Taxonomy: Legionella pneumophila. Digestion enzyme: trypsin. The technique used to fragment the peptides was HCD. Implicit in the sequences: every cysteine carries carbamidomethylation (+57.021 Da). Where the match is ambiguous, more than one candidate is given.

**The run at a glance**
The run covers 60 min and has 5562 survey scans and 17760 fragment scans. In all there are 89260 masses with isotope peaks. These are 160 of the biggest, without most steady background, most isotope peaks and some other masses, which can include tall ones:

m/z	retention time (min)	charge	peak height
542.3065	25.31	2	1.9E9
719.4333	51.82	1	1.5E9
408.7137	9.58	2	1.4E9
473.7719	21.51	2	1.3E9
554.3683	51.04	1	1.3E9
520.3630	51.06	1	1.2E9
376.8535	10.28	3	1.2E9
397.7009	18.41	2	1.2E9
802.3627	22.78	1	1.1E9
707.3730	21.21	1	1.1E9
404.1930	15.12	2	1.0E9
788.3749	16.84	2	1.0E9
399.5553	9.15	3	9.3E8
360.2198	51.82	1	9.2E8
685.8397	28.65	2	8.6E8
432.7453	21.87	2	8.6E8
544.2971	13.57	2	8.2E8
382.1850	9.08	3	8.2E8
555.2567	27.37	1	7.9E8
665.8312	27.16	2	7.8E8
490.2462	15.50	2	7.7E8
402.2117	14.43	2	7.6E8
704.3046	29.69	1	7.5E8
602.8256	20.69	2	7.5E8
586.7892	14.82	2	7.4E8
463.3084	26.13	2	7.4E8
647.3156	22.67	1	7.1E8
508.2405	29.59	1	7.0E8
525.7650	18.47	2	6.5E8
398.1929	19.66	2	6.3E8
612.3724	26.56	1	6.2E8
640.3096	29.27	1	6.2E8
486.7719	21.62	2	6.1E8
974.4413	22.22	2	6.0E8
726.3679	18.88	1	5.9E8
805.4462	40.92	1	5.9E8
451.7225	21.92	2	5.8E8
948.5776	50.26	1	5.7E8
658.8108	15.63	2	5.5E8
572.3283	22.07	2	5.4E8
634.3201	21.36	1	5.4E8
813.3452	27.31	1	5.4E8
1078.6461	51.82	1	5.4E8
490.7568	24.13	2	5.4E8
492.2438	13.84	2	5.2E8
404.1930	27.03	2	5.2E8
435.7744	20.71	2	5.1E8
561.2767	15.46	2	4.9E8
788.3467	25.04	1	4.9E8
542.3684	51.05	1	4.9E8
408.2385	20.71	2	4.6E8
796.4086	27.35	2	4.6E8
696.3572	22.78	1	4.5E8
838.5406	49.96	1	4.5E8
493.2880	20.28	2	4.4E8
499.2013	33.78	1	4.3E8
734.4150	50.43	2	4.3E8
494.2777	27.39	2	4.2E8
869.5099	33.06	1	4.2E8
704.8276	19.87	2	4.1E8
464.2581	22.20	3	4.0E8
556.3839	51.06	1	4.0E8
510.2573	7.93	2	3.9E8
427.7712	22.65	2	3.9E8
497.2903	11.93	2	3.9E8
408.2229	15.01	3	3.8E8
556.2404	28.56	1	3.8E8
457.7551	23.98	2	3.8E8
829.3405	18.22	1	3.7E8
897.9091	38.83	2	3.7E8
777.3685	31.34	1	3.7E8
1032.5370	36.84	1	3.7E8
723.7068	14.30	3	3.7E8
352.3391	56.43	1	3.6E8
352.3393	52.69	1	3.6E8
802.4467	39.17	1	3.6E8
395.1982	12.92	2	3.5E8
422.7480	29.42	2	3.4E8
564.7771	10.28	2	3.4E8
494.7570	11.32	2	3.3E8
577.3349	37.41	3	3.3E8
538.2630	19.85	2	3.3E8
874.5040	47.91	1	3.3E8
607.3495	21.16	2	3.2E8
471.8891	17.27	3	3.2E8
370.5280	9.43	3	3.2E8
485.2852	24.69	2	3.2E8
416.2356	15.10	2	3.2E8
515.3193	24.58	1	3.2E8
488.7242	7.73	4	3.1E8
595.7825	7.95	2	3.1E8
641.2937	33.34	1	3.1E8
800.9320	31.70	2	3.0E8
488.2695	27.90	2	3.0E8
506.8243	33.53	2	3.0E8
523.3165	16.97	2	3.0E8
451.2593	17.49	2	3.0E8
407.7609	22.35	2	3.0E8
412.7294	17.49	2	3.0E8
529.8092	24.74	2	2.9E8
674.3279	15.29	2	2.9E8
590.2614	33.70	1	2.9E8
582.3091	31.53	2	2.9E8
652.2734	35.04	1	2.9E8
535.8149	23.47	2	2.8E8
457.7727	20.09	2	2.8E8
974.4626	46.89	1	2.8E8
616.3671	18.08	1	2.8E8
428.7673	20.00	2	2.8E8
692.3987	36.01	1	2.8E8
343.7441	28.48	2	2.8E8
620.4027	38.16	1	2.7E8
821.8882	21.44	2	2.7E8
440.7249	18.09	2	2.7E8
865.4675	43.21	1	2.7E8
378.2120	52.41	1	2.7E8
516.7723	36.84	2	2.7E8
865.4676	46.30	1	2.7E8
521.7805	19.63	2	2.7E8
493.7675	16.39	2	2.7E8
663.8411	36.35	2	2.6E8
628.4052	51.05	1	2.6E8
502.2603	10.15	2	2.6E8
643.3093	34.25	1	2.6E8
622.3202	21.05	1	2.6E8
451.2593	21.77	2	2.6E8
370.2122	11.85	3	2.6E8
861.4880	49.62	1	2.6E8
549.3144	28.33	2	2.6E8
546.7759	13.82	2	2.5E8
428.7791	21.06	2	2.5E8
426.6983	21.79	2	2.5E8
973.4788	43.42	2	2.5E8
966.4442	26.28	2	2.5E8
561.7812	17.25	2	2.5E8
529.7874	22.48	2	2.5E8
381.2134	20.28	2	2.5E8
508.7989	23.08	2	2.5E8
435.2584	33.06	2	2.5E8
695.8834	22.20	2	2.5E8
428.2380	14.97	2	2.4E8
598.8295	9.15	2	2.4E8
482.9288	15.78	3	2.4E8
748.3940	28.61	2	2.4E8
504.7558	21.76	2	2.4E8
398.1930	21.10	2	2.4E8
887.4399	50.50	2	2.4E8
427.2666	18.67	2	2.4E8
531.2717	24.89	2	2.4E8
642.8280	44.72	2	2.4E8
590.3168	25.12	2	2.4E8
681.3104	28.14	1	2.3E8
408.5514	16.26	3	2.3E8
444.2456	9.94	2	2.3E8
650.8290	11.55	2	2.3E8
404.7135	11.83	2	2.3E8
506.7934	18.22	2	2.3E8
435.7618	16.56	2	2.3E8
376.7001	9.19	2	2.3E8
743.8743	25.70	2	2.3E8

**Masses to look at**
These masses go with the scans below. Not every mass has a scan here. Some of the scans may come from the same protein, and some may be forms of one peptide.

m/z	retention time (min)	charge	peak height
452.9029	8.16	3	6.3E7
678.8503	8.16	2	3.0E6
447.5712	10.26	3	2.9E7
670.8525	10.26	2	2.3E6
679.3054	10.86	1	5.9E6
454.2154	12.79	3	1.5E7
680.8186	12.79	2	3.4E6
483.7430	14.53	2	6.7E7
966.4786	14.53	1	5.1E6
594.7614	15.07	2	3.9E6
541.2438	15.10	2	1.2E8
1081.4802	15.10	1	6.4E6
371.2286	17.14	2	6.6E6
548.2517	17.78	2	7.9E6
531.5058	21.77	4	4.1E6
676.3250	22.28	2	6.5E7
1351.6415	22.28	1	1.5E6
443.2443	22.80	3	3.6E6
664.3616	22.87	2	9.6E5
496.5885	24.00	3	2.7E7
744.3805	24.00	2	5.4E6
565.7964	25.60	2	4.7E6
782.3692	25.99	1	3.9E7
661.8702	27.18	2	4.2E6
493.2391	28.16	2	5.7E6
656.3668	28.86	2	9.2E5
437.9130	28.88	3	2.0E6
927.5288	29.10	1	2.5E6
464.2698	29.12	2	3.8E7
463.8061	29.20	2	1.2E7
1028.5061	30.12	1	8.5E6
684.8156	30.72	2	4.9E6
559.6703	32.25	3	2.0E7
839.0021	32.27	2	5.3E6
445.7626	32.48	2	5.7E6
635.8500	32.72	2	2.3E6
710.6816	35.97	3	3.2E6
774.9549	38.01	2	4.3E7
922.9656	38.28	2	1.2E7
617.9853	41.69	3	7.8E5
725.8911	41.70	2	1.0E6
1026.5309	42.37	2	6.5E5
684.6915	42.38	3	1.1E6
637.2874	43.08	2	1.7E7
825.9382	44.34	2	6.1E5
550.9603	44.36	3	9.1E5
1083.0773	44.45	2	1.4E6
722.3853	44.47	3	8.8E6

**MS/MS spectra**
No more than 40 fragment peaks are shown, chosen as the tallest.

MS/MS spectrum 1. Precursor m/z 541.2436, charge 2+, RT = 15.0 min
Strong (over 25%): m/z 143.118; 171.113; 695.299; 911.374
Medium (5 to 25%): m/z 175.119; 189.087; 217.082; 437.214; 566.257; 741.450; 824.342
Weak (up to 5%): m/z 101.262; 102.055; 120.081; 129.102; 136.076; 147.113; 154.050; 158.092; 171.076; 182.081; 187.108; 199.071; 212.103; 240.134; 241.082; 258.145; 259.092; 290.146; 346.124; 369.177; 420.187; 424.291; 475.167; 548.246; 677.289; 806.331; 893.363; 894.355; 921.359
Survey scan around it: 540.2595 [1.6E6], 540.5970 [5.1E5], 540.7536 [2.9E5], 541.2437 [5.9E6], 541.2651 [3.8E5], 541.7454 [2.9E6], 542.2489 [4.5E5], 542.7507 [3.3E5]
Interpretation: AVSEEEFDR (confidence 99%)
Assigned peaks: 102.055 imm E, 120.081 imm F, 143.118 a2, 158.092 y1-17, 171.113 b2, 175.119 y1, 187.108 int VS, 189.087 int SE-28, 199.071 int SE-18, 217.082 int SE, 240.134 b3-18, 241.082 int EE-18, 258.145 b3, 259.092 int EE, 290.146 y2, 346.124 int SEE, 369.177 b4-18, 420.187 y3-17, 437.214 y3, 475.167 int SEEE, 548.246 y4-18, 566.257 y4, 677.289 y5-18, 695.299 y5, 806.331 y6-18, 824.342 y6, 893.363 y7-18, 894.355 y7-17, 911.374 y7

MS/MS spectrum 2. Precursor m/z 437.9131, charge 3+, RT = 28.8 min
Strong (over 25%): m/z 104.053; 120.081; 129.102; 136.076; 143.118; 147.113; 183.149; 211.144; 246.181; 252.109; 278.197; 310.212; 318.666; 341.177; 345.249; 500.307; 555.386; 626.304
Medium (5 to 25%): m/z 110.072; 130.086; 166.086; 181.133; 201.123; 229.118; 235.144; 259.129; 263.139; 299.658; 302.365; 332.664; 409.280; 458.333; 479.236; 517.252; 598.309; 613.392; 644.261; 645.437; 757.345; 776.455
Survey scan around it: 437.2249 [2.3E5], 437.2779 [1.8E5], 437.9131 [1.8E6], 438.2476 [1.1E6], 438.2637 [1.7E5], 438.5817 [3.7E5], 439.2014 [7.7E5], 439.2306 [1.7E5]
Interpretation: GINHGFMPIVVK (confidence 99%)
Assigned peaks: 104.053 imm M, 110.072 imm H, 120.081 imm F, 129.102 y1-18, 130.086 y1-17, 143.118 a2, 147.113 y1, 183.149 int PI-28, 211.144 int PI, 246.181 y2, 252.109 int NH, 278.197 y5(2+), 310.212 int PIV, 345.249 y3, 409.280 int PIVV, 458.333 y4, 479.236 b5, 555.386 y5, 598.309 a6, 626.304 b6, 757.345 b7

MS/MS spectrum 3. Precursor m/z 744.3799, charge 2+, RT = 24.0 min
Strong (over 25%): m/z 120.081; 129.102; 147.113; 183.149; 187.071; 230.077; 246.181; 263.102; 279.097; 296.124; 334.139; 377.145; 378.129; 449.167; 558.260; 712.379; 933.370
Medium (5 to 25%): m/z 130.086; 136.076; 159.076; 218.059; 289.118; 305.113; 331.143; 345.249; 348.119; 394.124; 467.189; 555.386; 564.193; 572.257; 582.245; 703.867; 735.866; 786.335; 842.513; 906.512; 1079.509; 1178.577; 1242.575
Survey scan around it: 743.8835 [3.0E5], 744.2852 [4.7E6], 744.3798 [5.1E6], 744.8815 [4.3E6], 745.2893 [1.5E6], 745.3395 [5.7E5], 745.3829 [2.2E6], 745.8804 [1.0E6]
Against scan 2, this peptide measures about 176.03 Da heavier. Shared peaks include scan 2's y1, y2, y3 and y5. Shifted by that mass: that scan's b7 to 933.370 (b8 here).
Interpretation: CGINHGFM[+15.9949]PIVVK (confidence 99%)
Assigned peaks: 120.081 imm F, 129.102 y1-18, 130.086 y1-17, 147.113 y1, 218.059 b2, 246.181 y2, 331.143 b3, 345.249 y3, 467.189 b8(2+), 555.386 y5, 572.257 b10(2+), 582.245 b5, 712.379 parent-64(2+), 735.866 parent-17(2+), 786.335 b7, 842.513 y8-64, 906.512 y8, 933.370 b8, 1079.509 b10-64, 1178.577 b11-64, 1242.575 b11

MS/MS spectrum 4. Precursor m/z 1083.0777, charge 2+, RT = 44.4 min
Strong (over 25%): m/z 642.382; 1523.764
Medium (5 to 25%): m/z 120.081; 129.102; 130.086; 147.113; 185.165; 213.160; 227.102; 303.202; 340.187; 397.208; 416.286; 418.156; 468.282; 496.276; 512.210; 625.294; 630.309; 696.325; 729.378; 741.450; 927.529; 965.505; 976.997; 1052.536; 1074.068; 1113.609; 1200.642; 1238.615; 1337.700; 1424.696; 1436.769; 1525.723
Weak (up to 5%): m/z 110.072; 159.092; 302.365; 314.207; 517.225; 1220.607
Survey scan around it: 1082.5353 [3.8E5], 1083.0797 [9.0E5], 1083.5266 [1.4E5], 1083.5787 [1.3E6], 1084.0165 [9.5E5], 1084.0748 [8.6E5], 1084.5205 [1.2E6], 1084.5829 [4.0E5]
Interpretation: LVTSNDVVHSWWVPELGVK (confidence 99%)
Assigned peaks: 110.072 imm H, 129.102 y1-18, 130.086 y1-17, 147.113 y1, 159.092 imm W, 185.165 a2, 213.160 b2, 227.102 int PE, 303.202 y3, 314.207 b3, 340.187 int PEL, 397.208 int PELG, 416.286 y4, 418.156 int TSND, 496.276 int PELGV, 630.309 b6, 642.382 y6, 729.378 b7, 741.450 y7, 927.529 y8, 965.505 b9, 976.997 y17(2+), 1052.536 b10, 1074.068 parent-18(2+), 1113.609 y9, 1200.642 y10, 1220.607 b11-18, 1238.615 b11, 1337.700 y11, 1424.696 b12, 1436.769 y12, 1523.764 b13

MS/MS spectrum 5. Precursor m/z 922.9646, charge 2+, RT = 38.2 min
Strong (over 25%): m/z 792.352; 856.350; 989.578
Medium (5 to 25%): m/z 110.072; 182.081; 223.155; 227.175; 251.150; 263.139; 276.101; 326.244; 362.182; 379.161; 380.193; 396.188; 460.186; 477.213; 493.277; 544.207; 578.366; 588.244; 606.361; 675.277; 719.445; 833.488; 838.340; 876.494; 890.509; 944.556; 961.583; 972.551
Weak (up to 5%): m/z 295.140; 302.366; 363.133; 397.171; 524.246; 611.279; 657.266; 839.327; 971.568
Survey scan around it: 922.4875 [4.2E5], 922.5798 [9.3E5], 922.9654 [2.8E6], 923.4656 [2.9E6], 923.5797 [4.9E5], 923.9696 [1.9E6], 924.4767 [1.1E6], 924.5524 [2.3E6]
Interpretation: HIELLLNGVPGSAM[+15.9949]QSY (confidence 99%)
Assigned peaks: 110.072 imm H, 182.081 y1, 223.155 a2, 227.175 int LL, 251.150 b2, 276.101 int M[+15.9949]Q, 362.182 b3-18, 363.133 int M[+15.9949]QS, 379.161 y3-18, 380.193 b3, 397.171 y3, 460.186 int PGSAM[+15.9949], 493.277 b4, 544.207 y4, 578.366 a5, 588.244 int PGSAM[+15.9949]Q, 606.361 b5, 719.445 b6, 792.352 y8-64, 833.488 b7, 838.340 y8-18, 839.327 y8-17, 856.350 y8, 890.509 b8, 961.583 a9, 971.568 b9-18, 972.551 b9-17, 989.578 b9

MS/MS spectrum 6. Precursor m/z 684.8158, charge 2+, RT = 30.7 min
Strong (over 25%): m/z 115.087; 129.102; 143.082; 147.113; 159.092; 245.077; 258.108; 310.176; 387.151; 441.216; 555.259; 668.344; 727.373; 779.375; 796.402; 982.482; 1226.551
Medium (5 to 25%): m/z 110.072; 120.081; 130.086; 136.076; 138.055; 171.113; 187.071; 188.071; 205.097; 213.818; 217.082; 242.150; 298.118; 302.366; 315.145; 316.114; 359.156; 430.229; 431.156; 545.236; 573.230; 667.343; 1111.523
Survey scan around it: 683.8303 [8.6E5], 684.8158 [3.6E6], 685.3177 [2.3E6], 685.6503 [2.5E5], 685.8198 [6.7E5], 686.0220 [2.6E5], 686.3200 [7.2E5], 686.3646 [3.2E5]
Interpretation: AADEWQLNMYK (confidence 99%)
Assigned peaks: 115.087 a2, 129.102 y1-18, 130.086 y1-17, 136.076 imm Y, 143.082 b2, 147.113 y1, 159.092 imm W, 187.071 int AD, 217.082 int DE-28, 242.150 int QL, 245.077 int DE, 258.108 b3, 310.176 y2, 315.145 int WQ, 316.114 int ADE, 359.156 a4, 387.151 b4, 431.156 int DEW, 441.216 y3, 545.236 a5, 555.259 y4, 573.230 b5, 668.344 y5, 779.375 y6-17, 796.402 y6, 982.482 y7, 1111.523 y8, 1226.551 y9

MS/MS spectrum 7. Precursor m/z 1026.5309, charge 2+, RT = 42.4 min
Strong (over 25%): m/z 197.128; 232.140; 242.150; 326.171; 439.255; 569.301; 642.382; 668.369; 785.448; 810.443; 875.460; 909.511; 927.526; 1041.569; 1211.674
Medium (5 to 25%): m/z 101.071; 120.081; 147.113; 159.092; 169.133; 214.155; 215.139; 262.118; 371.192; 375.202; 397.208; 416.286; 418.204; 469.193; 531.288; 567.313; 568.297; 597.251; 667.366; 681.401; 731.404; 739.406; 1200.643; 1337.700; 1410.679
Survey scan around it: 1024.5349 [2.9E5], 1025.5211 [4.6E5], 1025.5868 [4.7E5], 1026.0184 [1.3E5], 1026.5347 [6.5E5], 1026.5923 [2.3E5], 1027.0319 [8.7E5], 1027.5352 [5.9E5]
Against scan 4, the neutral mass is about 113.09 Da lighter. The peaks in common include scan 4's y1, y4, y6, y8, y10 and y11. Shifted by that mass: scan 4's b13 to 1410.679 (b12 here).
Interpretation: VTSNDVVHSWWVPELGVK (confidence 90%)
Assigned peaks: 147.113 y1, 159.092 imm W, 326.171 int VPE, 397.208 int PELG, 416.286 y4, 439.255 int VPEL, 642.382 y6, 909.511 y8-18, 927.526 y8, 1200.643 y10, 1337.700 y11, 1410.679 b12

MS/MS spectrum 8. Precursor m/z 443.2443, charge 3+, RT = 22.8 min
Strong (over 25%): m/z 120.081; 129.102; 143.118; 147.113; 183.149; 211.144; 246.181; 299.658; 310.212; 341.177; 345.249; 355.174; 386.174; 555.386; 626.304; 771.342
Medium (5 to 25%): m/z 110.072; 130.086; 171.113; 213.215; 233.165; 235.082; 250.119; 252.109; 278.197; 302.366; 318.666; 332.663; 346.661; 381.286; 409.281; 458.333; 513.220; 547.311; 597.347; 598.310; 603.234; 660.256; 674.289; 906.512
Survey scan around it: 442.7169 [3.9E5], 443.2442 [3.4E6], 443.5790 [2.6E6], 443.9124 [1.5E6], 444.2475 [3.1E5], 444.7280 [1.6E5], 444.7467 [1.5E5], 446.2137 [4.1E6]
Compared with scan 2, this peptide measures about 15.99 Da heavier. The peaks in common include that scan's b6, y1, y2, y3, y4, y5 and y5(2+).
Interpretation: GINHGFM[+15.9949]PIVVK (confidence 99%)
Assigned peaks: 110.072 imm H, 120.081 imm F, 129.102 y1-18, 130.086 y1-17, 143.118 a2, 147.113 y1, 171.113 b2, 183.149 int PI-28, 211.144 int PI, 246.181 y2, 252.109 int NH, 278.197 y5(2+), 310.212 int PIV, 345.249 y3, 409.281 int PIVV, 458.333 y4, 555.386 y5, 598.310 a6, 626.304 b6, 906.512 y8

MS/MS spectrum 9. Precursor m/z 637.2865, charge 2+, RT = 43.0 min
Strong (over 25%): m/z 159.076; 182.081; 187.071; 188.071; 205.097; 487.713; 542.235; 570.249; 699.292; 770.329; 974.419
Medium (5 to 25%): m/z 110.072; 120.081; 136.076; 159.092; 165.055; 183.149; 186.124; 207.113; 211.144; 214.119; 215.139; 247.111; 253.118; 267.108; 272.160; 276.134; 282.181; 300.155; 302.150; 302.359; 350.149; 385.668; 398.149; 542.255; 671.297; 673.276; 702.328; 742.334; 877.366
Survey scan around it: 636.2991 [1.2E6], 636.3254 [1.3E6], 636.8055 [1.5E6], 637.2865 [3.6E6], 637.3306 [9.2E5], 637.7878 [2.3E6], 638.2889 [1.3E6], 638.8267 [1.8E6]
Interpretation: DAIPGFMHEAW (confidence 99%)
Assigned peaks: 110.072 imm H, 120.081 imm F, 159.076 a2, 159.092 imm W, 183.149 int IP-28, 187.071 b2, 205.097 y1, 211.144 int IP, 267.108 int HE, 272.160 a3, 276.134 y2, 282.181 int AIP, 300.155 b3, 302.150 int PGF, 398.149 int MHE, 487.713 y8(2+), 542.235 y4, 570.249 int PGFMH, 673.276 y5, 699.292 int PGFMHE, 877.366 y7, 974.419 y8

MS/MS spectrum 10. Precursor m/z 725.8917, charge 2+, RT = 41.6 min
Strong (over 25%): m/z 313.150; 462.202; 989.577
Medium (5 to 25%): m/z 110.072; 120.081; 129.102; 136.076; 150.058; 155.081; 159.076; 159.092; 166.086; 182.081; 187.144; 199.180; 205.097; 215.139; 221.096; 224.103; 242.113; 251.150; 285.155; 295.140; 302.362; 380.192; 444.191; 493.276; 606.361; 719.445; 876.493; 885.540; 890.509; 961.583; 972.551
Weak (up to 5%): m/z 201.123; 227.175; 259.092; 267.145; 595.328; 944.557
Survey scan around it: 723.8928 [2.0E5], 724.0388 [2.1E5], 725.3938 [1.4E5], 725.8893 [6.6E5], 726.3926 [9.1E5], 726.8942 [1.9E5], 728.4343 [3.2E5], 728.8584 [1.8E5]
Against scan 5, the neutral mass is about 394.15 Da lighter. Shared peaks include scan 5's b2, b3, b4, b5, b6, b8 and b9. Shifted by that mass: that scan's y4 to 150.058 (y1 here), y8 to 462.202 (y5 here).
Interpretation: HIELLLNGVPGSAM (confidence 99%)
Assigned peaks: 110.072 imm H, 150.058 y1, 155.081 int PG, 159.076 int SA, 199.180 int LL-28, 221.096 y2, 224.103 int PGS-18, 227.175 int LL, 242.113 int PGS, 251.150 b2, 285.155 int LNG, 313.150 int PGSA, 380.192 b3, 444.191 y5-18, 462.202 y5, 493.276 b4, 606.361 b5, 719.445 b6, 890.509 b8, 961.583 a9, 972.551 b9-17, 989.577 b9

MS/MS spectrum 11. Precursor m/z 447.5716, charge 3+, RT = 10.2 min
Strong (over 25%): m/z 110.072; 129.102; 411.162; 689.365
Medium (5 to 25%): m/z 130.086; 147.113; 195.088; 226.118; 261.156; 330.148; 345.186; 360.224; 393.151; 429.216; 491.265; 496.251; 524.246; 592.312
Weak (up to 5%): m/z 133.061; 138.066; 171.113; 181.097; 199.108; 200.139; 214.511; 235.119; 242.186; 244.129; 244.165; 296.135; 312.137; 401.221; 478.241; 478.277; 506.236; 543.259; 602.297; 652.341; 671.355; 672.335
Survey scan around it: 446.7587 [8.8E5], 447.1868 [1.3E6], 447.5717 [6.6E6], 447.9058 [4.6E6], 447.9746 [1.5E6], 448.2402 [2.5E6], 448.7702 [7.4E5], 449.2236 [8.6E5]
Interpretation: HGTDIKPTMVNK (confidence 99%)
Assigned peaks: 110.072 imm H, 129.102 y1-18, 130.086 y1-17, 147.113 y1, 171.113 int PT-28, 181.097 int PT-18, 195.088 b2, 199.108 int PT, 242.186 int IK, 244.129 y2-17, 261.156 y2, 296.135 b3, 312.137 int PTM-18, 330.148 int PTM, 345.186 y6(2+), 360.224 y3, 393.151 b4-18, 411.162 b4, 429.216 int PTMV, 491.265 y4, 496.251 a5, 506.236 b5-18, 524.246 b5, 543.259 int PTMVN, 592.312 y5, 652.341 b6, 671.355 y6-18, 672.335 y6-17, 689.365 y6

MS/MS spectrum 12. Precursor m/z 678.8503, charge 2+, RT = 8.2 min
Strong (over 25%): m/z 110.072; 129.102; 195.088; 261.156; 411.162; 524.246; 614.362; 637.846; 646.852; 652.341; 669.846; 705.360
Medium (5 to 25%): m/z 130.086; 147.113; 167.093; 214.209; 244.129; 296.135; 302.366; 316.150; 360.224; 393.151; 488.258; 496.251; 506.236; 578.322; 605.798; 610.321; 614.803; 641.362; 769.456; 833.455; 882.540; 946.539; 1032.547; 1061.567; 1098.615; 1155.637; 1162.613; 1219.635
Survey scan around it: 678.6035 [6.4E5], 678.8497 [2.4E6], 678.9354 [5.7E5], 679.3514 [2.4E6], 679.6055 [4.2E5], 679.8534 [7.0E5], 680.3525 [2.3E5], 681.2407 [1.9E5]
Compared with scan 11, the neutral mass is about 15.99 Da heavier. Recurring here: scan 11's b2, b3, b4, b5, b6, y1, y2 and y3. Shifted by that mass: scan 11's y6 to 705.360.
Interpretation: HGTDIKPTM[+15.9949]VNK (confidence 99%)
Assigned peaks: 110.072 imm H, 129.102 y1-18, 130.086 y1-17, 147.113 y1, 167.093 a2, 195.088 b2, 244.129 y2-17, 261.156 y2, 296.135 b3, 360.224 y3, 393.151 b4-18, 411.162 b4, 496.251 a5, 506.236 b5-18, 524.246 b5, 578.322 y11-64(2+), 605.798 b11(2+), 610.321 y11(2+), 641.362 y6-64, 646.852 parent-64(2+), 652.341 b6, 669.846 parent-18(2+), 705.360 y6, 769.456 y7-64, 833.455 y7, 882.540 y8-64, 946.539 y8, 1032.547 b10-64, 1061.567 y9, 1098.615 y10-64, 1155.637 y11-64, 1162.613 y10, 1219.635 y11

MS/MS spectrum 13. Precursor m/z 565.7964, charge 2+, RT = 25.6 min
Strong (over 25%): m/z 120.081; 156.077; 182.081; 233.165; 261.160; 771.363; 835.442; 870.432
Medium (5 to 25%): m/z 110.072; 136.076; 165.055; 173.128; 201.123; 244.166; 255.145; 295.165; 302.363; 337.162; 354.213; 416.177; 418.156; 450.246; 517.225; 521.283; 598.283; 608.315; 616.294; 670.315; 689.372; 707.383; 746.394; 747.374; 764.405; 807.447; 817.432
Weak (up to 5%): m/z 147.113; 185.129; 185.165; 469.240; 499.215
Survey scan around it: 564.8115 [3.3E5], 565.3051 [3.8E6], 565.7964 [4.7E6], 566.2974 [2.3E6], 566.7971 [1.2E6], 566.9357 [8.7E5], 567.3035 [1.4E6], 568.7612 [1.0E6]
Interpretation: FLVTSNDVVH (confidence 99%)
Assigned peaks: 110.072 imm H, 120.081 imm F, 156.077 y1, 173.128 int VT-28, 201.123 int VT, 233.165 a2, 255.145 y2, 261.160 b2, 354.213 y3, 416.177 int SNDV, 418.156 int TSND, 469.240 y4, 670.315 y6, 771.363 y7, 870.432 y8

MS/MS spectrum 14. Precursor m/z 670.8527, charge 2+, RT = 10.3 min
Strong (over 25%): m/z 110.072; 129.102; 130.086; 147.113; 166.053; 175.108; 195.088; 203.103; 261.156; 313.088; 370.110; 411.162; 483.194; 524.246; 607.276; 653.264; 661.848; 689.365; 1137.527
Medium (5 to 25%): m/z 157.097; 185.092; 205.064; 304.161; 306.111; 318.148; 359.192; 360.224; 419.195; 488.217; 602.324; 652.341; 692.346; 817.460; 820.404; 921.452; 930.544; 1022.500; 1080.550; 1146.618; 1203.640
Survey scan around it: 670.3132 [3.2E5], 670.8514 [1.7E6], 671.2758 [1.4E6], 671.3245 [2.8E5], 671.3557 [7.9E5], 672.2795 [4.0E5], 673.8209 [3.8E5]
The same neutral mass as scan 11, in a different charge state and at about the same time. The peaks in common include that scan's b2, b4, b5, b6, y1, y2, y3 and y6.
Interpretation: HGTDIKPTMVNK (confidence 99%)
Assigned peaks: 110.072 imm H, 129.102 y1-18, 130.086 y1-17, 147.113 y1, 195.088 b2, 261.156 y2, 360.224 y3, 411.162 b4, 524.246 b5, 602.324 y11(2+), 652.341 b6, 661.848 parent-18(2+), 689.365 y6, 817.460 y7, 930.544 y8, 1080.550 b10, 1146.618 y10, 1203.640 y11

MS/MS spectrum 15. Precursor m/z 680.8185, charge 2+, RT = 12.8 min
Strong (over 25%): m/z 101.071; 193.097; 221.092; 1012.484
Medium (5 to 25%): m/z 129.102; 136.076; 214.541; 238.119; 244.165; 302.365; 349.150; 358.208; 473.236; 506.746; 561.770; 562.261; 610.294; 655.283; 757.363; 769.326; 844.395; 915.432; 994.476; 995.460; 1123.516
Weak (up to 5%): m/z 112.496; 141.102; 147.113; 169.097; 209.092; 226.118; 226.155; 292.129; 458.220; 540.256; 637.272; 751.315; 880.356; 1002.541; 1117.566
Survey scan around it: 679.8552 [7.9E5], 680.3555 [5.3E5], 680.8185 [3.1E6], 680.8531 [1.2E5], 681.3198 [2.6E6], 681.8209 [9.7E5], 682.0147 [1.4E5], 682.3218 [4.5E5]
Interpretation: GYQPASFHDNPK (confidence 99%)
Assigned peaks: 101.071 imm Q, 129.102 y1-18, 136.076 imm Y, 141.102 int PA-28, 147.113 y1, 169.097 int PA, 193.097 a2, 221.092 b2, 226.118 int QP, 226.155 y2-18, 244.165 y2, 292.129 int YQ, 349.150 b3, 358.208 y3, 458.220 y8(2+), 473.236 y4, 506.746 y9(2+), 540.256 int PASFH, 561.770 y10-18(2+), 562.261 y10-17(2+), 610.294 y5, 655.283 int PASFHD, 757.363 y6, 844.395 y7, 915.432 y8, 994.476 y9-18, 995.460 y9-17, 1012.484 y9, 1123.516 y10-17

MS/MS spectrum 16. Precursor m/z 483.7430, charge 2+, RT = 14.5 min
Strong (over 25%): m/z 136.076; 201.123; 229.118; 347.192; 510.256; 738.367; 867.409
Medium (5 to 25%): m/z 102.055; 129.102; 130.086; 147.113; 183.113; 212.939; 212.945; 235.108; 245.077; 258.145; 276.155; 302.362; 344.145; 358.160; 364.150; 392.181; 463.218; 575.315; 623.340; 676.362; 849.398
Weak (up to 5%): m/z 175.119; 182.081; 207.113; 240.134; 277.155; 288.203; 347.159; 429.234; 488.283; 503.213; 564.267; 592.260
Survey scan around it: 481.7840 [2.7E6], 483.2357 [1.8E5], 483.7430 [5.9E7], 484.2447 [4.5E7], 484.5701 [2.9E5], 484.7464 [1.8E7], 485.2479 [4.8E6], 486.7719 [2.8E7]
Interpretation: VEDIYAEK (confidence 99%)
Assigned peaks: 102.055 imm E, 129.102 y1-18, 130.086 y1-17, 136.076 imm Y, 147.113 y1, 201.123 a2, 207.113 int YA-28, 229.118 b2, 235.108 int YA, 245.077 int ED, 258.145 y2-18, 276.155 y2, 277.155 int IY, 344.145 b3, 347.192 y3, 358.160 int EDI, 364.150 int YAE, 392.181 int DIY, 463.218 int DIYA, 510.256 y4, 623.340 y5, 738.367 y6, 849.398 y7-18, 867.409 y7

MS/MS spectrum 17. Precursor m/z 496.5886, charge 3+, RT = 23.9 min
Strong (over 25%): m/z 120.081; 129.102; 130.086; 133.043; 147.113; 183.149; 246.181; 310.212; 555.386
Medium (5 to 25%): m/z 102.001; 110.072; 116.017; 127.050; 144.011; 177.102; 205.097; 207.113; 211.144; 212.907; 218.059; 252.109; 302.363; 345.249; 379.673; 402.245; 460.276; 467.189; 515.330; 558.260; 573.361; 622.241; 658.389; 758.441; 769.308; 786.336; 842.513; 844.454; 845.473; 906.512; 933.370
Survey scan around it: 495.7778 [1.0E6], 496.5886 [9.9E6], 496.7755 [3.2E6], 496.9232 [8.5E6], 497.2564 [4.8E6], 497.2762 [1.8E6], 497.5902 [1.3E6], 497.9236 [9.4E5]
Same neutral mass as scan 3, in a different charge state and at about the same time. Shared peaks include scan 3's b7, b8, b8(2+), y1, y2, y3, y5 and y8.
Interpretation: CGINHGFM[+15.9949]PIVVK (confidence 99%)
Assigned peaks: 110.072 imm H, 120.081 imm F, 129.102 y1-18, 130.086 y1-17, 133.043 a1, 147.113 y1, 177.102 int GF-28, 183.149 int PI-28, 205.097 int GF, 211.144 int PI, 218.059 b2, 246.181 y2, 252.109 int NH, 310.212 int PIV, 345.249 y3, 467.189 b8(2+), 555.386 y5, 622.241 b6-17, 769.308 b7-17, 786.336 b7, 842.513 y8-64, 906.512 y8, 933.370 b8

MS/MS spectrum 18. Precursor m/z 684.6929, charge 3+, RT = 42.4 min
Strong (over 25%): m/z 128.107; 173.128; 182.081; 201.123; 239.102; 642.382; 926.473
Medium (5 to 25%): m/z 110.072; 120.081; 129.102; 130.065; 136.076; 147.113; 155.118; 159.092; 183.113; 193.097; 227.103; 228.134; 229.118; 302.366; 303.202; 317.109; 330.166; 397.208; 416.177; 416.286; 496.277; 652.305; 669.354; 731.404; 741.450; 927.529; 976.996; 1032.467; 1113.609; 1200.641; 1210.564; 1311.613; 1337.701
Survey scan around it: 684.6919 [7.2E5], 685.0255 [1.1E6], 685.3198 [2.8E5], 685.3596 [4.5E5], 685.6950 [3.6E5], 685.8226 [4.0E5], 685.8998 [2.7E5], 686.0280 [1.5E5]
Same neutral mass as scan 7, at another charge and at about the same time. Shared peaks include scan 7's y1, y4, y6, y8, y10 and y11.
Interpretation: VTSNDVVHSWWVPELGVK (confidence 99%)
Assigned peaks: 110.072 imm H, 129.102 y1-18, 147.113 y1, 159.092 imm W, 173.128 a2, 183.113 b2-18, 201.123 b2, 227.103 int PE, 303.202 y3, 317.109 int SND, 397.208 int PELG, 416.177 int SNDV, 416.286 y4, 496.277 int PELGV, 642.382 y6, 669.354 y11(2+), 741.450 y7, 926.473 y16(2+), 927.529 y8, 976.996 y17(2+), 1113.609 y9, 1200.641 y10, 1311.613 b11, 1337.701 y11

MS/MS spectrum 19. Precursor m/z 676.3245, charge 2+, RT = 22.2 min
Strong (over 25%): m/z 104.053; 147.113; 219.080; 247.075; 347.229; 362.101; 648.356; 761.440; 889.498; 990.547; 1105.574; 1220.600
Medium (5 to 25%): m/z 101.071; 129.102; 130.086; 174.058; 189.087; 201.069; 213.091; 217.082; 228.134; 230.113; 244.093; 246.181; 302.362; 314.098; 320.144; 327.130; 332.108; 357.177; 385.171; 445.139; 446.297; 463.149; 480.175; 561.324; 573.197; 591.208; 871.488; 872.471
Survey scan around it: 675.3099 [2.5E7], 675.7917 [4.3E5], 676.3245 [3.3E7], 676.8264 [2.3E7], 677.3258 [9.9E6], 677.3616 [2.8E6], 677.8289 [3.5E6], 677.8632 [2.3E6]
Interpretation: MDDTQLSDVTVK (confidence 99%)
Assigned peaks: 101.071 imm Q, 104.053 imm M, 129.102 y1-18, 130.086 y1-17, 147.113 y1, 189.087 int DT-28, 217.082 int DT, 219.080 a2, 230.113 int TQ, 246.181 y2, 247.075 b2, 314.098 int DDT-18, 332.108 int DDT, 347.229 y3, 362.101 b3, 445.139 b4-18, 446.297 y4, 463.149 b4, 561.324 y5, 573.197 b5-18, 591.208 b5, 648.356 y6, 761.440 y7, 871.488 y8-18, 872.471 y8-17, 889.498 y8, 990.547 y9, 1105.574 y10, 1220.600 y11

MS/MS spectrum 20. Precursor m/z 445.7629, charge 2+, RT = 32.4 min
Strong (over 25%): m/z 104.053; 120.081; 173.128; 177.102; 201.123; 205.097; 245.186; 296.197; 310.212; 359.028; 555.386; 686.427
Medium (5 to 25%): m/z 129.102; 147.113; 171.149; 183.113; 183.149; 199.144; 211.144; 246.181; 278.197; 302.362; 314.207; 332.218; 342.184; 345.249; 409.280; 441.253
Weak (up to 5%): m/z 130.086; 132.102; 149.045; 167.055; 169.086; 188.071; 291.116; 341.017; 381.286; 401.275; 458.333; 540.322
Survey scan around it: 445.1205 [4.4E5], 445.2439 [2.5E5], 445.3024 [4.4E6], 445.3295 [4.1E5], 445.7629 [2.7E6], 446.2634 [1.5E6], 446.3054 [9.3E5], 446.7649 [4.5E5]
Compared with scan 2, this peptide measures about 421.21 Da lighter. Shared peaks include scan 2's y1, y2, y3, y4, y5 and y5(2+). Shifted by that mass: scan 2's b6 to 205.097 (b2 here).
Interpretation: GFMPIVVK (confidence 99%)
Assigned peaks: 104.053 imm M, 120.081 imm F, 129.102 y1-18, 130.086 y1-17, 147.113 y1, 177.102 a2, 205.097 b2, 246.181 y2, 278.197 y5(2+), 310.212 int PIV, 342.184 int MPI, 345.249 y3, 409.280 int PIVV, 441.253 int MPIV, 458.333 y4, 555.386 y5, 686.427 y6

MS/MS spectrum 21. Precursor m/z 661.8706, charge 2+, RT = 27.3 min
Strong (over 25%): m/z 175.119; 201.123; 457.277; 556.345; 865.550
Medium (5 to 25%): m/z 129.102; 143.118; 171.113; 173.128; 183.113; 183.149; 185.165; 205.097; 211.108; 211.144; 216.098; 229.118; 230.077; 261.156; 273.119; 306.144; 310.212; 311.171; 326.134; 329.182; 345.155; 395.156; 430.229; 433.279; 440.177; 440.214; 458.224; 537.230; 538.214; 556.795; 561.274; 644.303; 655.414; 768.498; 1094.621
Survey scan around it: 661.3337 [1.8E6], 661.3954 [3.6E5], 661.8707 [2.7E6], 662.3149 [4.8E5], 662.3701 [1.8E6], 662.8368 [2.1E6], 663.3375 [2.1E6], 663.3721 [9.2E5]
Interpretation: EVDNPLVVPVNK (confidence 99%)
Assigned peaks: 129.102 y1-18, 183.149 int PL-28, 201.123 a2, 211.108 b2-18, 211.144 int PL, 229.118 b2, 230.077 int DN, 261.156 y2, 310.212 int PLV, 311.171 int PVN, 326.134 b3-18, 433.279 y8(2+), 440.177 b4-18, 440.214 int DNPL, 457.277 y4, 537.230 b5-18, 538.214 b5-17, 556.345 y5, 655.414 y6, 768.498 y7, 865.550 y8, 1094.621 y10

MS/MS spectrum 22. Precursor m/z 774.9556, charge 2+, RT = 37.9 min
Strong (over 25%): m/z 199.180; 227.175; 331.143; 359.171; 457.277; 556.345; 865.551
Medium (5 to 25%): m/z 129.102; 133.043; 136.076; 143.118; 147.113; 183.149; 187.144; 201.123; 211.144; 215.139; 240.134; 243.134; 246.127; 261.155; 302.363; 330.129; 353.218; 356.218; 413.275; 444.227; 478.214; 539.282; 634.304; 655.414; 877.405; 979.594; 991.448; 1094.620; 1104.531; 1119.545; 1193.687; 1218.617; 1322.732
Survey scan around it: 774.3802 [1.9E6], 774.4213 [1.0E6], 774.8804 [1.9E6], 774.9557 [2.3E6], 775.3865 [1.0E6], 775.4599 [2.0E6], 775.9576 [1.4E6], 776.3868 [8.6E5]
Compared with scan 21, this peptide measures about 226.17 Da heavier. Shared peaks include scan 21's y2, y4, y5, y6, y8 and y10.
Interpretation: LLEVDNPLVVPVNK (confidence 99%)
Assigned peaks: 129.102 y1-18, 147.113 y1, 183.149 int PL-28, 199.180 a2, 211.144 int PL, 215.139 int LE-28, 227.175 b2, 243.134 int LE, 261.155 y2, 356.218 b3, 457.277 y4, 556.345 y5, 655.414 y6, 865.551 y8, 979.594 y9, 1094.620 y10, 1193.687 y11, 1322.732 y12

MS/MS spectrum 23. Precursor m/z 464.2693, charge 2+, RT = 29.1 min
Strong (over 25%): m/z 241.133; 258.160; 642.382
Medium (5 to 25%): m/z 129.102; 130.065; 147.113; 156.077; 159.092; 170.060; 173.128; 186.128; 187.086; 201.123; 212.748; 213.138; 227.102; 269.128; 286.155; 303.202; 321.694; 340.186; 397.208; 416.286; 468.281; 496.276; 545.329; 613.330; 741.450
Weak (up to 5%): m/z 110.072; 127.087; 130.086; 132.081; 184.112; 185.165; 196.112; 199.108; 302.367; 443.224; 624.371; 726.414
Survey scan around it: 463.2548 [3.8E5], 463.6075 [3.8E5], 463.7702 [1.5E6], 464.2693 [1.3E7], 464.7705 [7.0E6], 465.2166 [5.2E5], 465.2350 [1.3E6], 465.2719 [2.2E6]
Compared with scan 7, this peptide measures about 1124.52 Da lighter. The peaks in common include scan 7's y1, y4 and y6. Shifted by that mass: that scan's b12 to 286.155 (b2 here).
Interpretation: WVPELGVK (confidence 99%)
Assigned peaks: 129.102 y1-18, 130.086 y1-17, 147.113 y1, 159.092 imm W, 199.108 int PE-28, 227.102 int PE, 258.160 a2, 286.155 b2, 303.202 y3, 321.694 y6(2+), 340.186 int PEL, 397.208 int PELG, 416.286 y4, 496.276 int PELGV, 545.329 y5, 624.371 y6-18, 642.382 y6, 741.450 y7

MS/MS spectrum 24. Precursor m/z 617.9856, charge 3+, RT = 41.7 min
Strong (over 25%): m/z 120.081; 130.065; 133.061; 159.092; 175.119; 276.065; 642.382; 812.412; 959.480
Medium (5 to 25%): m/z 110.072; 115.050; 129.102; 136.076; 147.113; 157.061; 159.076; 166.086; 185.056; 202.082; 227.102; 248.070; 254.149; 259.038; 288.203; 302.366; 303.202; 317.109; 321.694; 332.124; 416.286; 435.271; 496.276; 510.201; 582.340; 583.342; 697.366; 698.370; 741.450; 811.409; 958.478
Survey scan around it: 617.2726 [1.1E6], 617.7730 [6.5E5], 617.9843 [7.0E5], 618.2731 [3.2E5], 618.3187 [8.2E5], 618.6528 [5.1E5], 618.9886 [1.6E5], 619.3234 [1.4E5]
Against scan 7, the neutral mass is about 200.11 Da lighter. Shared peaks include that scan's y1, y4 and y6.
Interpretation: SNDVVHSWWVPELGVK (confidence 90%)
Assigned peaks: 110.072 imm H, 129.102 y1-18, 147.113 y1, 159.092 imm W, 185.056 b2-17, 202.082 b2, 303.202 y3, 317.109 b3, 321.694 y6(2+), 416.286 y4, 496.276 int PELGV, 642.382 y6, 741.450 y7

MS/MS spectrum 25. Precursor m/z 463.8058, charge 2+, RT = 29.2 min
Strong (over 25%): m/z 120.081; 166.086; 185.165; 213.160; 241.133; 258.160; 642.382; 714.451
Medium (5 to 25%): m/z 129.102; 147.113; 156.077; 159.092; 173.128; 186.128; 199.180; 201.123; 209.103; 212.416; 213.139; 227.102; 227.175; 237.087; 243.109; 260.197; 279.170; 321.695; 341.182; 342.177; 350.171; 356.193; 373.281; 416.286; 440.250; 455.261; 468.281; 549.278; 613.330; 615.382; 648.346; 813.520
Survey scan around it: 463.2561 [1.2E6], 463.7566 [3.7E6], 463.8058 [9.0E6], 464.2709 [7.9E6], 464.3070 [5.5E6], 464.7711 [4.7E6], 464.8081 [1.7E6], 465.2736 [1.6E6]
Interpretation: LVVNQLLK (confidence 99%)
Assigned peaks: 129.102 y1-18, 147.113 y1, 185.165 a2, 213.160 b2, 260.197 y2, 342.177 int VNQ, 356.193 int NQL, 373.281 y3, 455.261 int VNQL, 615.382 y5, 714.451 y6, 813.520 y7

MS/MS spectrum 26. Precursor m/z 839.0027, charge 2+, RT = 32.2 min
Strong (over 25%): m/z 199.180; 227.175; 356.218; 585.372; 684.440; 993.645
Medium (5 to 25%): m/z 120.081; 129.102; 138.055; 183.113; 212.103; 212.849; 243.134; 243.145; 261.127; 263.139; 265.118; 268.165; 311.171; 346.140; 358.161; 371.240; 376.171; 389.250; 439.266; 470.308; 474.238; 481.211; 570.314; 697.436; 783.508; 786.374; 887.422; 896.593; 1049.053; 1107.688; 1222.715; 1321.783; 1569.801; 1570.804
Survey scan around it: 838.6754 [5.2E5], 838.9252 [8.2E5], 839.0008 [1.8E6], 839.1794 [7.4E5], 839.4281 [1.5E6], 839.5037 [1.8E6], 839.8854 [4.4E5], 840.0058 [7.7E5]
Against scan 22, the neutral mass is about 128.09 Da heavier. Shared peaks include scan 22's b2 and b3. Moved by the same mass: that scan's y2 to 389.250 (y3 here), y4 to 585.372 (y5 here), y5 to 684.440 (y6 here), y6 to 783.508 (y7 here), y8 to 993.645 (y9 here).
Interpretation: LLEVDNPLVVPVNKK (confidence 99%)
Assigned peaks: 129.102 y1-18, 199.180 a2, 212.103 int NP, 227.175 b2, 243.134 int LE, 243.145 int NK, 311.171 int PVN, 356.218 b3, 371.240 y3-18, 389.250 y3, 439.266 int PVNK, 470.308 y4-18, 570.314 b5, 585.372 y5, 684.440 y6, 783.508 y7, 896.593 y8, 993.645 y9, 1107.688 y10, 1222.715 y11, 1321.783 y12

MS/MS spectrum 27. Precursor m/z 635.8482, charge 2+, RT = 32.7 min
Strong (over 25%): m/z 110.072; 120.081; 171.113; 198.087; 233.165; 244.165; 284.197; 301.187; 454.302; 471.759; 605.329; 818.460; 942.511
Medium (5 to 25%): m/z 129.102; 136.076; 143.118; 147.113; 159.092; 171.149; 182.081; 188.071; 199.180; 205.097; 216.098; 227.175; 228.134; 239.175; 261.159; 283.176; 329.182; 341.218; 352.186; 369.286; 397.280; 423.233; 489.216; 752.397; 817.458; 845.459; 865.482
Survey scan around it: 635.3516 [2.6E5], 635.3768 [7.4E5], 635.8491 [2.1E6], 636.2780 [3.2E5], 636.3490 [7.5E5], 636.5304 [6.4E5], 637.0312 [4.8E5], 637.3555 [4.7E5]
Interpretation: GTGLPPMYPPLK (confidence 90%)
Assigned peaks: 129.102 y1-18, 136.076 imm Y, 147.113 y1, 198.087 b3-18, 216.098 b3, 301.187 a4, 329.182 b4, 423.233 y7(2+), 454.302 y4, 471.759 y8(2+), 489.216 int PPMY, 845.459 y7, 942.511 y8

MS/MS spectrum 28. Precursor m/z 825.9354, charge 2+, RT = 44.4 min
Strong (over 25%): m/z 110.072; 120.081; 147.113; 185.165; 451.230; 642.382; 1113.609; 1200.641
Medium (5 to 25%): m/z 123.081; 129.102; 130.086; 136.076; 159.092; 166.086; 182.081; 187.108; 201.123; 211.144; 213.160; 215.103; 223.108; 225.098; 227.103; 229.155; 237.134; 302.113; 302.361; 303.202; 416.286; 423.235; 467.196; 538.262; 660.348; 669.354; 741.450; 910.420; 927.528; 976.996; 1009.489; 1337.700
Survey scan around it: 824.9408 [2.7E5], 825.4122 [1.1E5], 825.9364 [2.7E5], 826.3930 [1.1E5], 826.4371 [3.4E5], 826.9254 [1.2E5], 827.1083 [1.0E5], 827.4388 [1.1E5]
Against scan 24, this peptide measures about 201.08 Da lighter. The peaks in common include that scan's y1, y3, y4, y6 and y7.
Interpretation: DVVHSWWVPELGVK (confidence 99%)
Assigned peaks: 110.072 imm H, 129.102 y1-18, 130.086 y1-17, 147.113 y1, 159.092 imm W, 187.108 a2, 215.103 b2, 225.098 int HS, 227.103 int PE, 229.155 y2-17, 237.134 int VH, 303.202 y3, 416.286 y4, 423.235 a4, 451.230 b4, 538.262 b5, 642.382 y6, 660.348 y11-18(2+), 669.354 y11(2+), 741.450 y7, 910.420 b7, 927.528 y8, 1009.489 b8, 1113.609 y9, 1200.641 y10, 1337.700 y11

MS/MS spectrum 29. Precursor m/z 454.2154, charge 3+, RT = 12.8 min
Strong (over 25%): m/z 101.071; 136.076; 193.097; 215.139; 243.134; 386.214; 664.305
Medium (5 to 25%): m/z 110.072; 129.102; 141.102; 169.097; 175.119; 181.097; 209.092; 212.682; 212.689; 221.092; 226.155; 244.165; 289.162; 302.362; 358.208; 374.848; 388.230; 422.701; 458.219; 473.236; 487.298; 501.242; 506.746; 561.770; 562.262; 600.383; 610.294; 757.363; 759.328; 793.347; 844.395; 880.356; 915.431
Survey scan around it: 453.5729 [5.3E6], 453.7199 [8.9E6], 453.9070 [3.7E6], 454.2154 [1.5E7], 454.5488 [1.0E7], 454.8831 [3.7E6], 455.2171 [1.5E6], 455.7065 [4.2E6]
Same neutral mass as scan 15, in a different charge state and at about the same time. The peaks in common include that scan's y3, y4, y5, y6, y7, y8, y8(2+) and y9(2+).
Interpretation: GYQPASFHDNPK (confidence 99%)
Assigned peaks: 101.071 imm Q, 110.072 imm H, 129.102 y1-18, 136.076 imm Y, 141.102 int PA-28, 169.097 int PA, 193.097 a2, 221.092 b2, 226.155 y2-18, 244.165 y2, 358.208 y3, 422.701 y7(2+), 458.219 y8(2+), 473.236 y4, 506.746 y9(2+), 561.770 y10-18(2+), 562.262 y10-17(2+), 610.294 y5, 757.363 y6, 844.395 y7, 915.431 y8
Probably co-isolated: NKDGTDQLVVNR [z=3] - 175.119 y1, 289.162 y2, 388.230 y3, 487.298 y4, 600.383 y5, 759.328 b7

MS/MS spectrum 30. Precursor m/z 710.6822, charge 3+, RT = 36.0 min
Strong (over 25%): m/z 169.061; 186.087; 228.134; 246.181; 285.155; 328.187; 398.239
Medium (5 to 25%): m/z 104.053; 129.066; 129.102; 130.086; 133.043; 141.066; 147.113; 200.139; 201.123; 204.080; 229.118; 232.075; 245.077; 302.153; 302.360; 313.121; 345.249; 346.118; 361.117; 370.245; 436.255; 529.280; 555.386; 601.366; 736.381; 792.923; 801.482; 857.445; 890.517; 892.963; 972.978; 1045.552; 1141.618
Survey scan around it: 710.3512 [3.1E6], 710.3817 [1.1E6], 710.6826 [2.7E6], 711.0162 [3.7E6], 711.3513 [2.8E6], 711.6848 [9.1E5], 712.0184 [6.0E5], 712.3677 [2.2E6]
Compared with scan 2, the neutral mass is about 818.31 Da heavier. The peaks in common include scan 2's y1, y2, y3 and y5.
Interpretation: GQCAELCGINHGFMPIVVK (confidence 99%)
Assigned peaks: 104.053 imm M, 129.102 y1-18, 130.086 y1-17, 133.043 imm C(cam), 147.113 y1, 169.061 b2-17, 186.087 b2, 246.181 y2, 285.155 int GIN, 345.249 y3, 346.118 b3, 361.117 int CAE, 555.386 y5, 736.381 y13(2+), 792.923 y14(2+), 857.445 y15(2+), 890.517 y8, 892.963 y16(2+), 972.978 y17(2+), 1141.618 y10

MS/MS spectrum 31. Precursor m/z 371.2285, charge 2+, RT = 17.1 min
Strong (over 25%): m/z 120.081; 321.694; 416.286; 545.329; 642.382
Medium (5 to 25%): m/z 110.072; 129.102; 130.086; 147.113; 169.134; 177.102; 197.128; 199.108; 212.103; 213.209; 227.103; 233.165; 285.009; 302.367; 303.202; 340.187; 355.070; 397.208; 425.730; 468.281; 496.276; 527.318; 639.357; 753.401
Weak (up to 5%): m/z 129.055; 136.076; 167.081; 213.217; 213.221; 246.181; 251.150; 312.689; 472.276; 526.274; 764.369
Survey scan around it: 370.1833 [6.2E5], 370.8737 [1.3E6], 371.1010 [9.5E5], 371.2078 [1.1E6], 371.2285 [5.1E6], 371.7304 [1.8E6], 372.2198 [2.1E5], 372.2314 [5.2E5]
Compared with scan 23, this peptide measures about 186.08 Da lighter. The peaks in common include that scan's y1, y3, y4, y5, y6 and y6(2+).
Interpretation: VPELGVK (confidence 99%)
Assigned peaks: 129.102 y1-18, 130.086 y1-17, 147.113 y1, 169.134 a2, 197.128 b2, 199.108 int PE-28, 227.103 int PE, 246.181 y2, 303.202 y3, 312.689 y6-18(2+), 321.694 y6(2+), 340.187 int PEL, 397.208 int PELG, 416.286 y4, 468.281 a5, 496.276 b5, 527.318 y5-18, 545.329 y5, 642.382 y6

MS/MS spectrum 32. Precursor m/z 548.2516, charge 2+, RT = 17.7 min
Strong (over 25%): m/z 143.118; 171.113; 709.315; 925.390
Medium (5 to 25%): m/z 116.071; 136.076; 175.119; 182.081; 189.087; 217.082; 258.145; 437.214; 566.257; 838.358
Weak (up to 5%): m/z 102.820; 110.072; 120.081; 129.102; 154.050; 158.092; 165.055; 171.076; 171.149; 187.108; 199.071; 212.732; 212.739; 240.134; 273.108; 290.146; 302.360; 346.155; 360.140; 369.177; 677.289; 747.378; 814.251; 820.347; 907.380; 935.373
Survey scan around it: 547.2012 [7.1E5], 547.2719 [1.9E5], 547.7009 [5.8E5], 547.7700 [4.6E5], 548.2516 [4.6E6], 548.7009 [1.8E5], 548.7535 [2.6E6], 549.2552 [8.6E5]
Relative to scan 1, the neutral mass is about 14.02 Da heavier. Shared peaks include scan 1's b2, b3, y1, y2, y3 and y4. Moved by the same mass: that scan's y5 to 709.315, y6 to 838.358, y7 to 925.390.
Interpretation: AVSEE[+14.0157]EFDR (confidence 90%)
Assigned peaks: 120.081 imm F, 143.118 a2, 158.092 y1-17, 171.113 b2, 175.119 y1, 187.108 int VS, 189.087 int SE-28, 199.071 int SE-18, 217.082 int SE, 240.134 b3-18, 258.145 b3, 273.108 int EE[+14.0157], 290.146 y2, 346.155 y5-18(2+), 360.140 int SEE[+14.0157], 369.177 b4-18, 437.214 y3, 566.257 y4, 709.315 y5, 820.347 y6-18, 838.358 y6, 907.380 y7-18, 925.390 y7

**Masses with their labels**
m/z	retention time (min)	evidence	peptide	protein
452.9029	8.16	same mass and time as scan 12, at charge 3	HGTDIKPTM[+15.9949]VNK	Cytochrome c oxidase subunit 2 (Q5ZRI4)
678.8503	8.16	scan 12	HGTDIKPTM[+15.9949]VNK	Cytochrome c oxidase subunit 2 (Q5ZRI4)
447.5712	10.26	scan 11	HGTDIKPTMVNK	Cytochrome c oxidase subunit 2 (Q5ZRI4)
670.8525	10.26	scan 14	HGTDIKPTMVNK	Cytochrome c oxidase subunit 2 (Q5ZRI4)
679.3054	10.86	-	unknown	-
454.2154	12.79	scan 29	GYQPASFHDNPK	Cytochrome c oxidase subunit 2 (Q5ZRI4)
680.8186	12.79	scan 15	GYQPASFHDNPK	Cytochrome c oxidase subunit 2 (Q5ZRI4)
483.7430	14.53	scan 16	VEDIYAEK	Cytochrome c oxidase subunit 2 (Q5ZRI4)
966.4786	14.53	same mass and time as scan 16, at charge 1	VEDIYAEK	Cytochrome c oxidase subunit 2 (Q5ZRI4)
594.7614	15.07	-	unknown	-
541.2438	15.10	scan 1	AVSEEEFDR	Cytochrome c oxidase subunit 2 (Q5ZRI4)
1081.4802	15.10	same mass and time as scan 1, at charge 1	AVSEEEFDR	Cytochrome c oxidase subunit 2 (Q5ZRI4)
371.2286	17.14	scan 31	VPELGVK	Cytochrome c oxidase subunit 2 (Q5ZRI4)
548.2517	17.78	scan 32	AVSEE[+14.0157]EFDR	Cytochrome c oxidase subunit 2 (Q5ZRI4)
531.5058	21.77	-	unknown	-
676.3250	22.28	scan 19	MDDTQLSDVTVK	Cytochrome c oxidase subunit 2 (Q5ZRI4)
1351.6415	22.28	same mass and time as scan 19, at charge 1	MDDTQLSDVTVK	Cytochrome c oxidase subunit 2 (Q5ZRI4)
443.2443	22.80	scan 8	GINHGFM[+15.9949]PIVVK	Cytochrome c oxidase subunit 2 (Q5ZRI4)
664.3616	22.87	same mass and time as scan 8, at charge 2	GINHGFM[+15.9949]PIVVK	Cytochrome c oxidase subunit 2 (Q5ZRI4)
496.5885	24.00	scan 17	CGINHGFM[+15.9949]PIVVK	Cytochrome c oxidase subunit 2 (Q5ZRI4)
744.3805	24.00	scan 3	CGINHGFM[+15.9949]PIVVK	Cytochrome c oxidase subunit 2 (Q5ZRI4)
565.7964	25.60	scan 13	FLVTSNDVVH	Cytochrome c oxidase subunit 2 (Q5ZRI4)
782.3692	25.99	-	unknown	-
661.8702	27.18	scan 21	EVDNPLVVPVNK	Cytochrome c oxidase subunit 2 (Q5ZRI4)
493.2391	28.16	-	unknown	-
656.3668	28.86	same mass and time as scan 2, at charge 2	GINHGFMPIVVK	Cytochrome c oxidase subunit 2 (Q5ZRI4)
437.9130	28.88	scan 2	GINHGFMPIVVK	Cytochrome c oxidase subunit 2 (Q5ZRI4)
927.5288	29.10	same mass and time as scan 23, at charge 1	WVPELGVK	Cytochrome c oxidase subunit 2 (Q5ZRI4)
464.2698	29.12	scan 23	WVPELGVK	Cytochrome c oxidase subunit 2 (Q5ZRI4)
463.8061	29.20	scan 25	LVVNQLLK	MFS transporter (A0AAP3HFQ5)
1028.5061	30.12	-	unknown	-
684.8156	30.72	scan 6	AADEWQLNMYK	Cytochrome c oxidase subunit 2 (Q5ZRI4)
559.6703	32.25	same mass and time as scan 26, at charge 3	LLEVDNPLVVPVNKK	Cytochrome c oxidase subunit 2 (Q5ZRI4)
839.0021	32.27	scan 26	LLEVDNPLVVPVNKK	Cytochrome c oxidase subunit 2 (Q5ZRI4)
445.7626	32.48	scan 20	GFMPIVVK	Cytochrome c oxidase subunit 2 (Q5ZRI4)
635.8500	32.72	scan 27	GTGLPPMYPPLK	Cytochrome c oxidase subunit 2 (Q5ZRI4)
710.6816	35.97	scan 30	GQCAELCGINHGFMPIVVK	Cytochrome c oxidase subunit 2 (Q5ZRI4)
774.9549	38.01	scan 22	LLEVDNPLVVPVNK	Cytochrome c oxidase subunit 2 (Q5ZRI4)
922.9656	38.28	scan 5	HIELLLNGVPGSAM[+15.9949]QSY	Cytochrome c oxidase subunit 2 (Q5ZRI4)
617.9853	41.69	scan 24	SNDVVHSWWVPELGVK	Cytochrome c oxidase subunit 2 (Q5ZRI4)
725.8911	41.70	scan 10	HIELLLNGVPGSAM	Cytochrome c oxidase subunit 2 (Q5ZRI4)
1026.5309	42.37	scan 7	VTSNDVVHSWWVPELGVK	Cytochrome c oxidase subunit 2 (Q5ZRI4)
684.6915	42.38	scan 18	VTSNDVVHSWWVPELGVK	Cytochrome c oxidase subunit 2 (Q5ZRI4)
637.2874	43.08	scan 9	DAIPGFMHEAW	Cytochrome c oxidase subunit 2 (Q5ZRI4)
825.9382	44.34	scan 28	DVVHSWWVPELGVK	Cytochrome c oxidase subunit 2 (Q5ZRI4)
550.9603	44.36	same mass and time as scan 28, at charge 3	DVVHSWWVPELGVK	Cytochrome c oxidase subunit 2 (Q5ZRI4)
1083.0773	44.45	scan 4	LVTSNDVVHSWWVPELGVK	Cytochrome c oxidase subunit 2 (Q5ZRI4)
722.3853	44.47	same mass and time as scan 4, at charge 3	LVTSNDVVHSWWVPELGVK	Cytochrome c oxidase subunit 2 (Q5ZRI4)

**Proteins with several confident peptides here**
- Scans 1, 2, 3, 4, 5, 6, 7, 8, 9, 10, 11, 12, 13, 14, 15, 16, 17, 18, 19, 20, 21, 22, 23, 24, 26, 27, 28, 29, 30, 31 and 32: 24 peptides of Cytochrome c oxidase subunit 2 (lpg2897, Q5ZRI4). These scans cover residues 26-36, 79-90, 117-128, 169-183, 186-205, 207-217, 228-255, 263-270, 305-316, 329-345 and 383-394 of its 401 residues.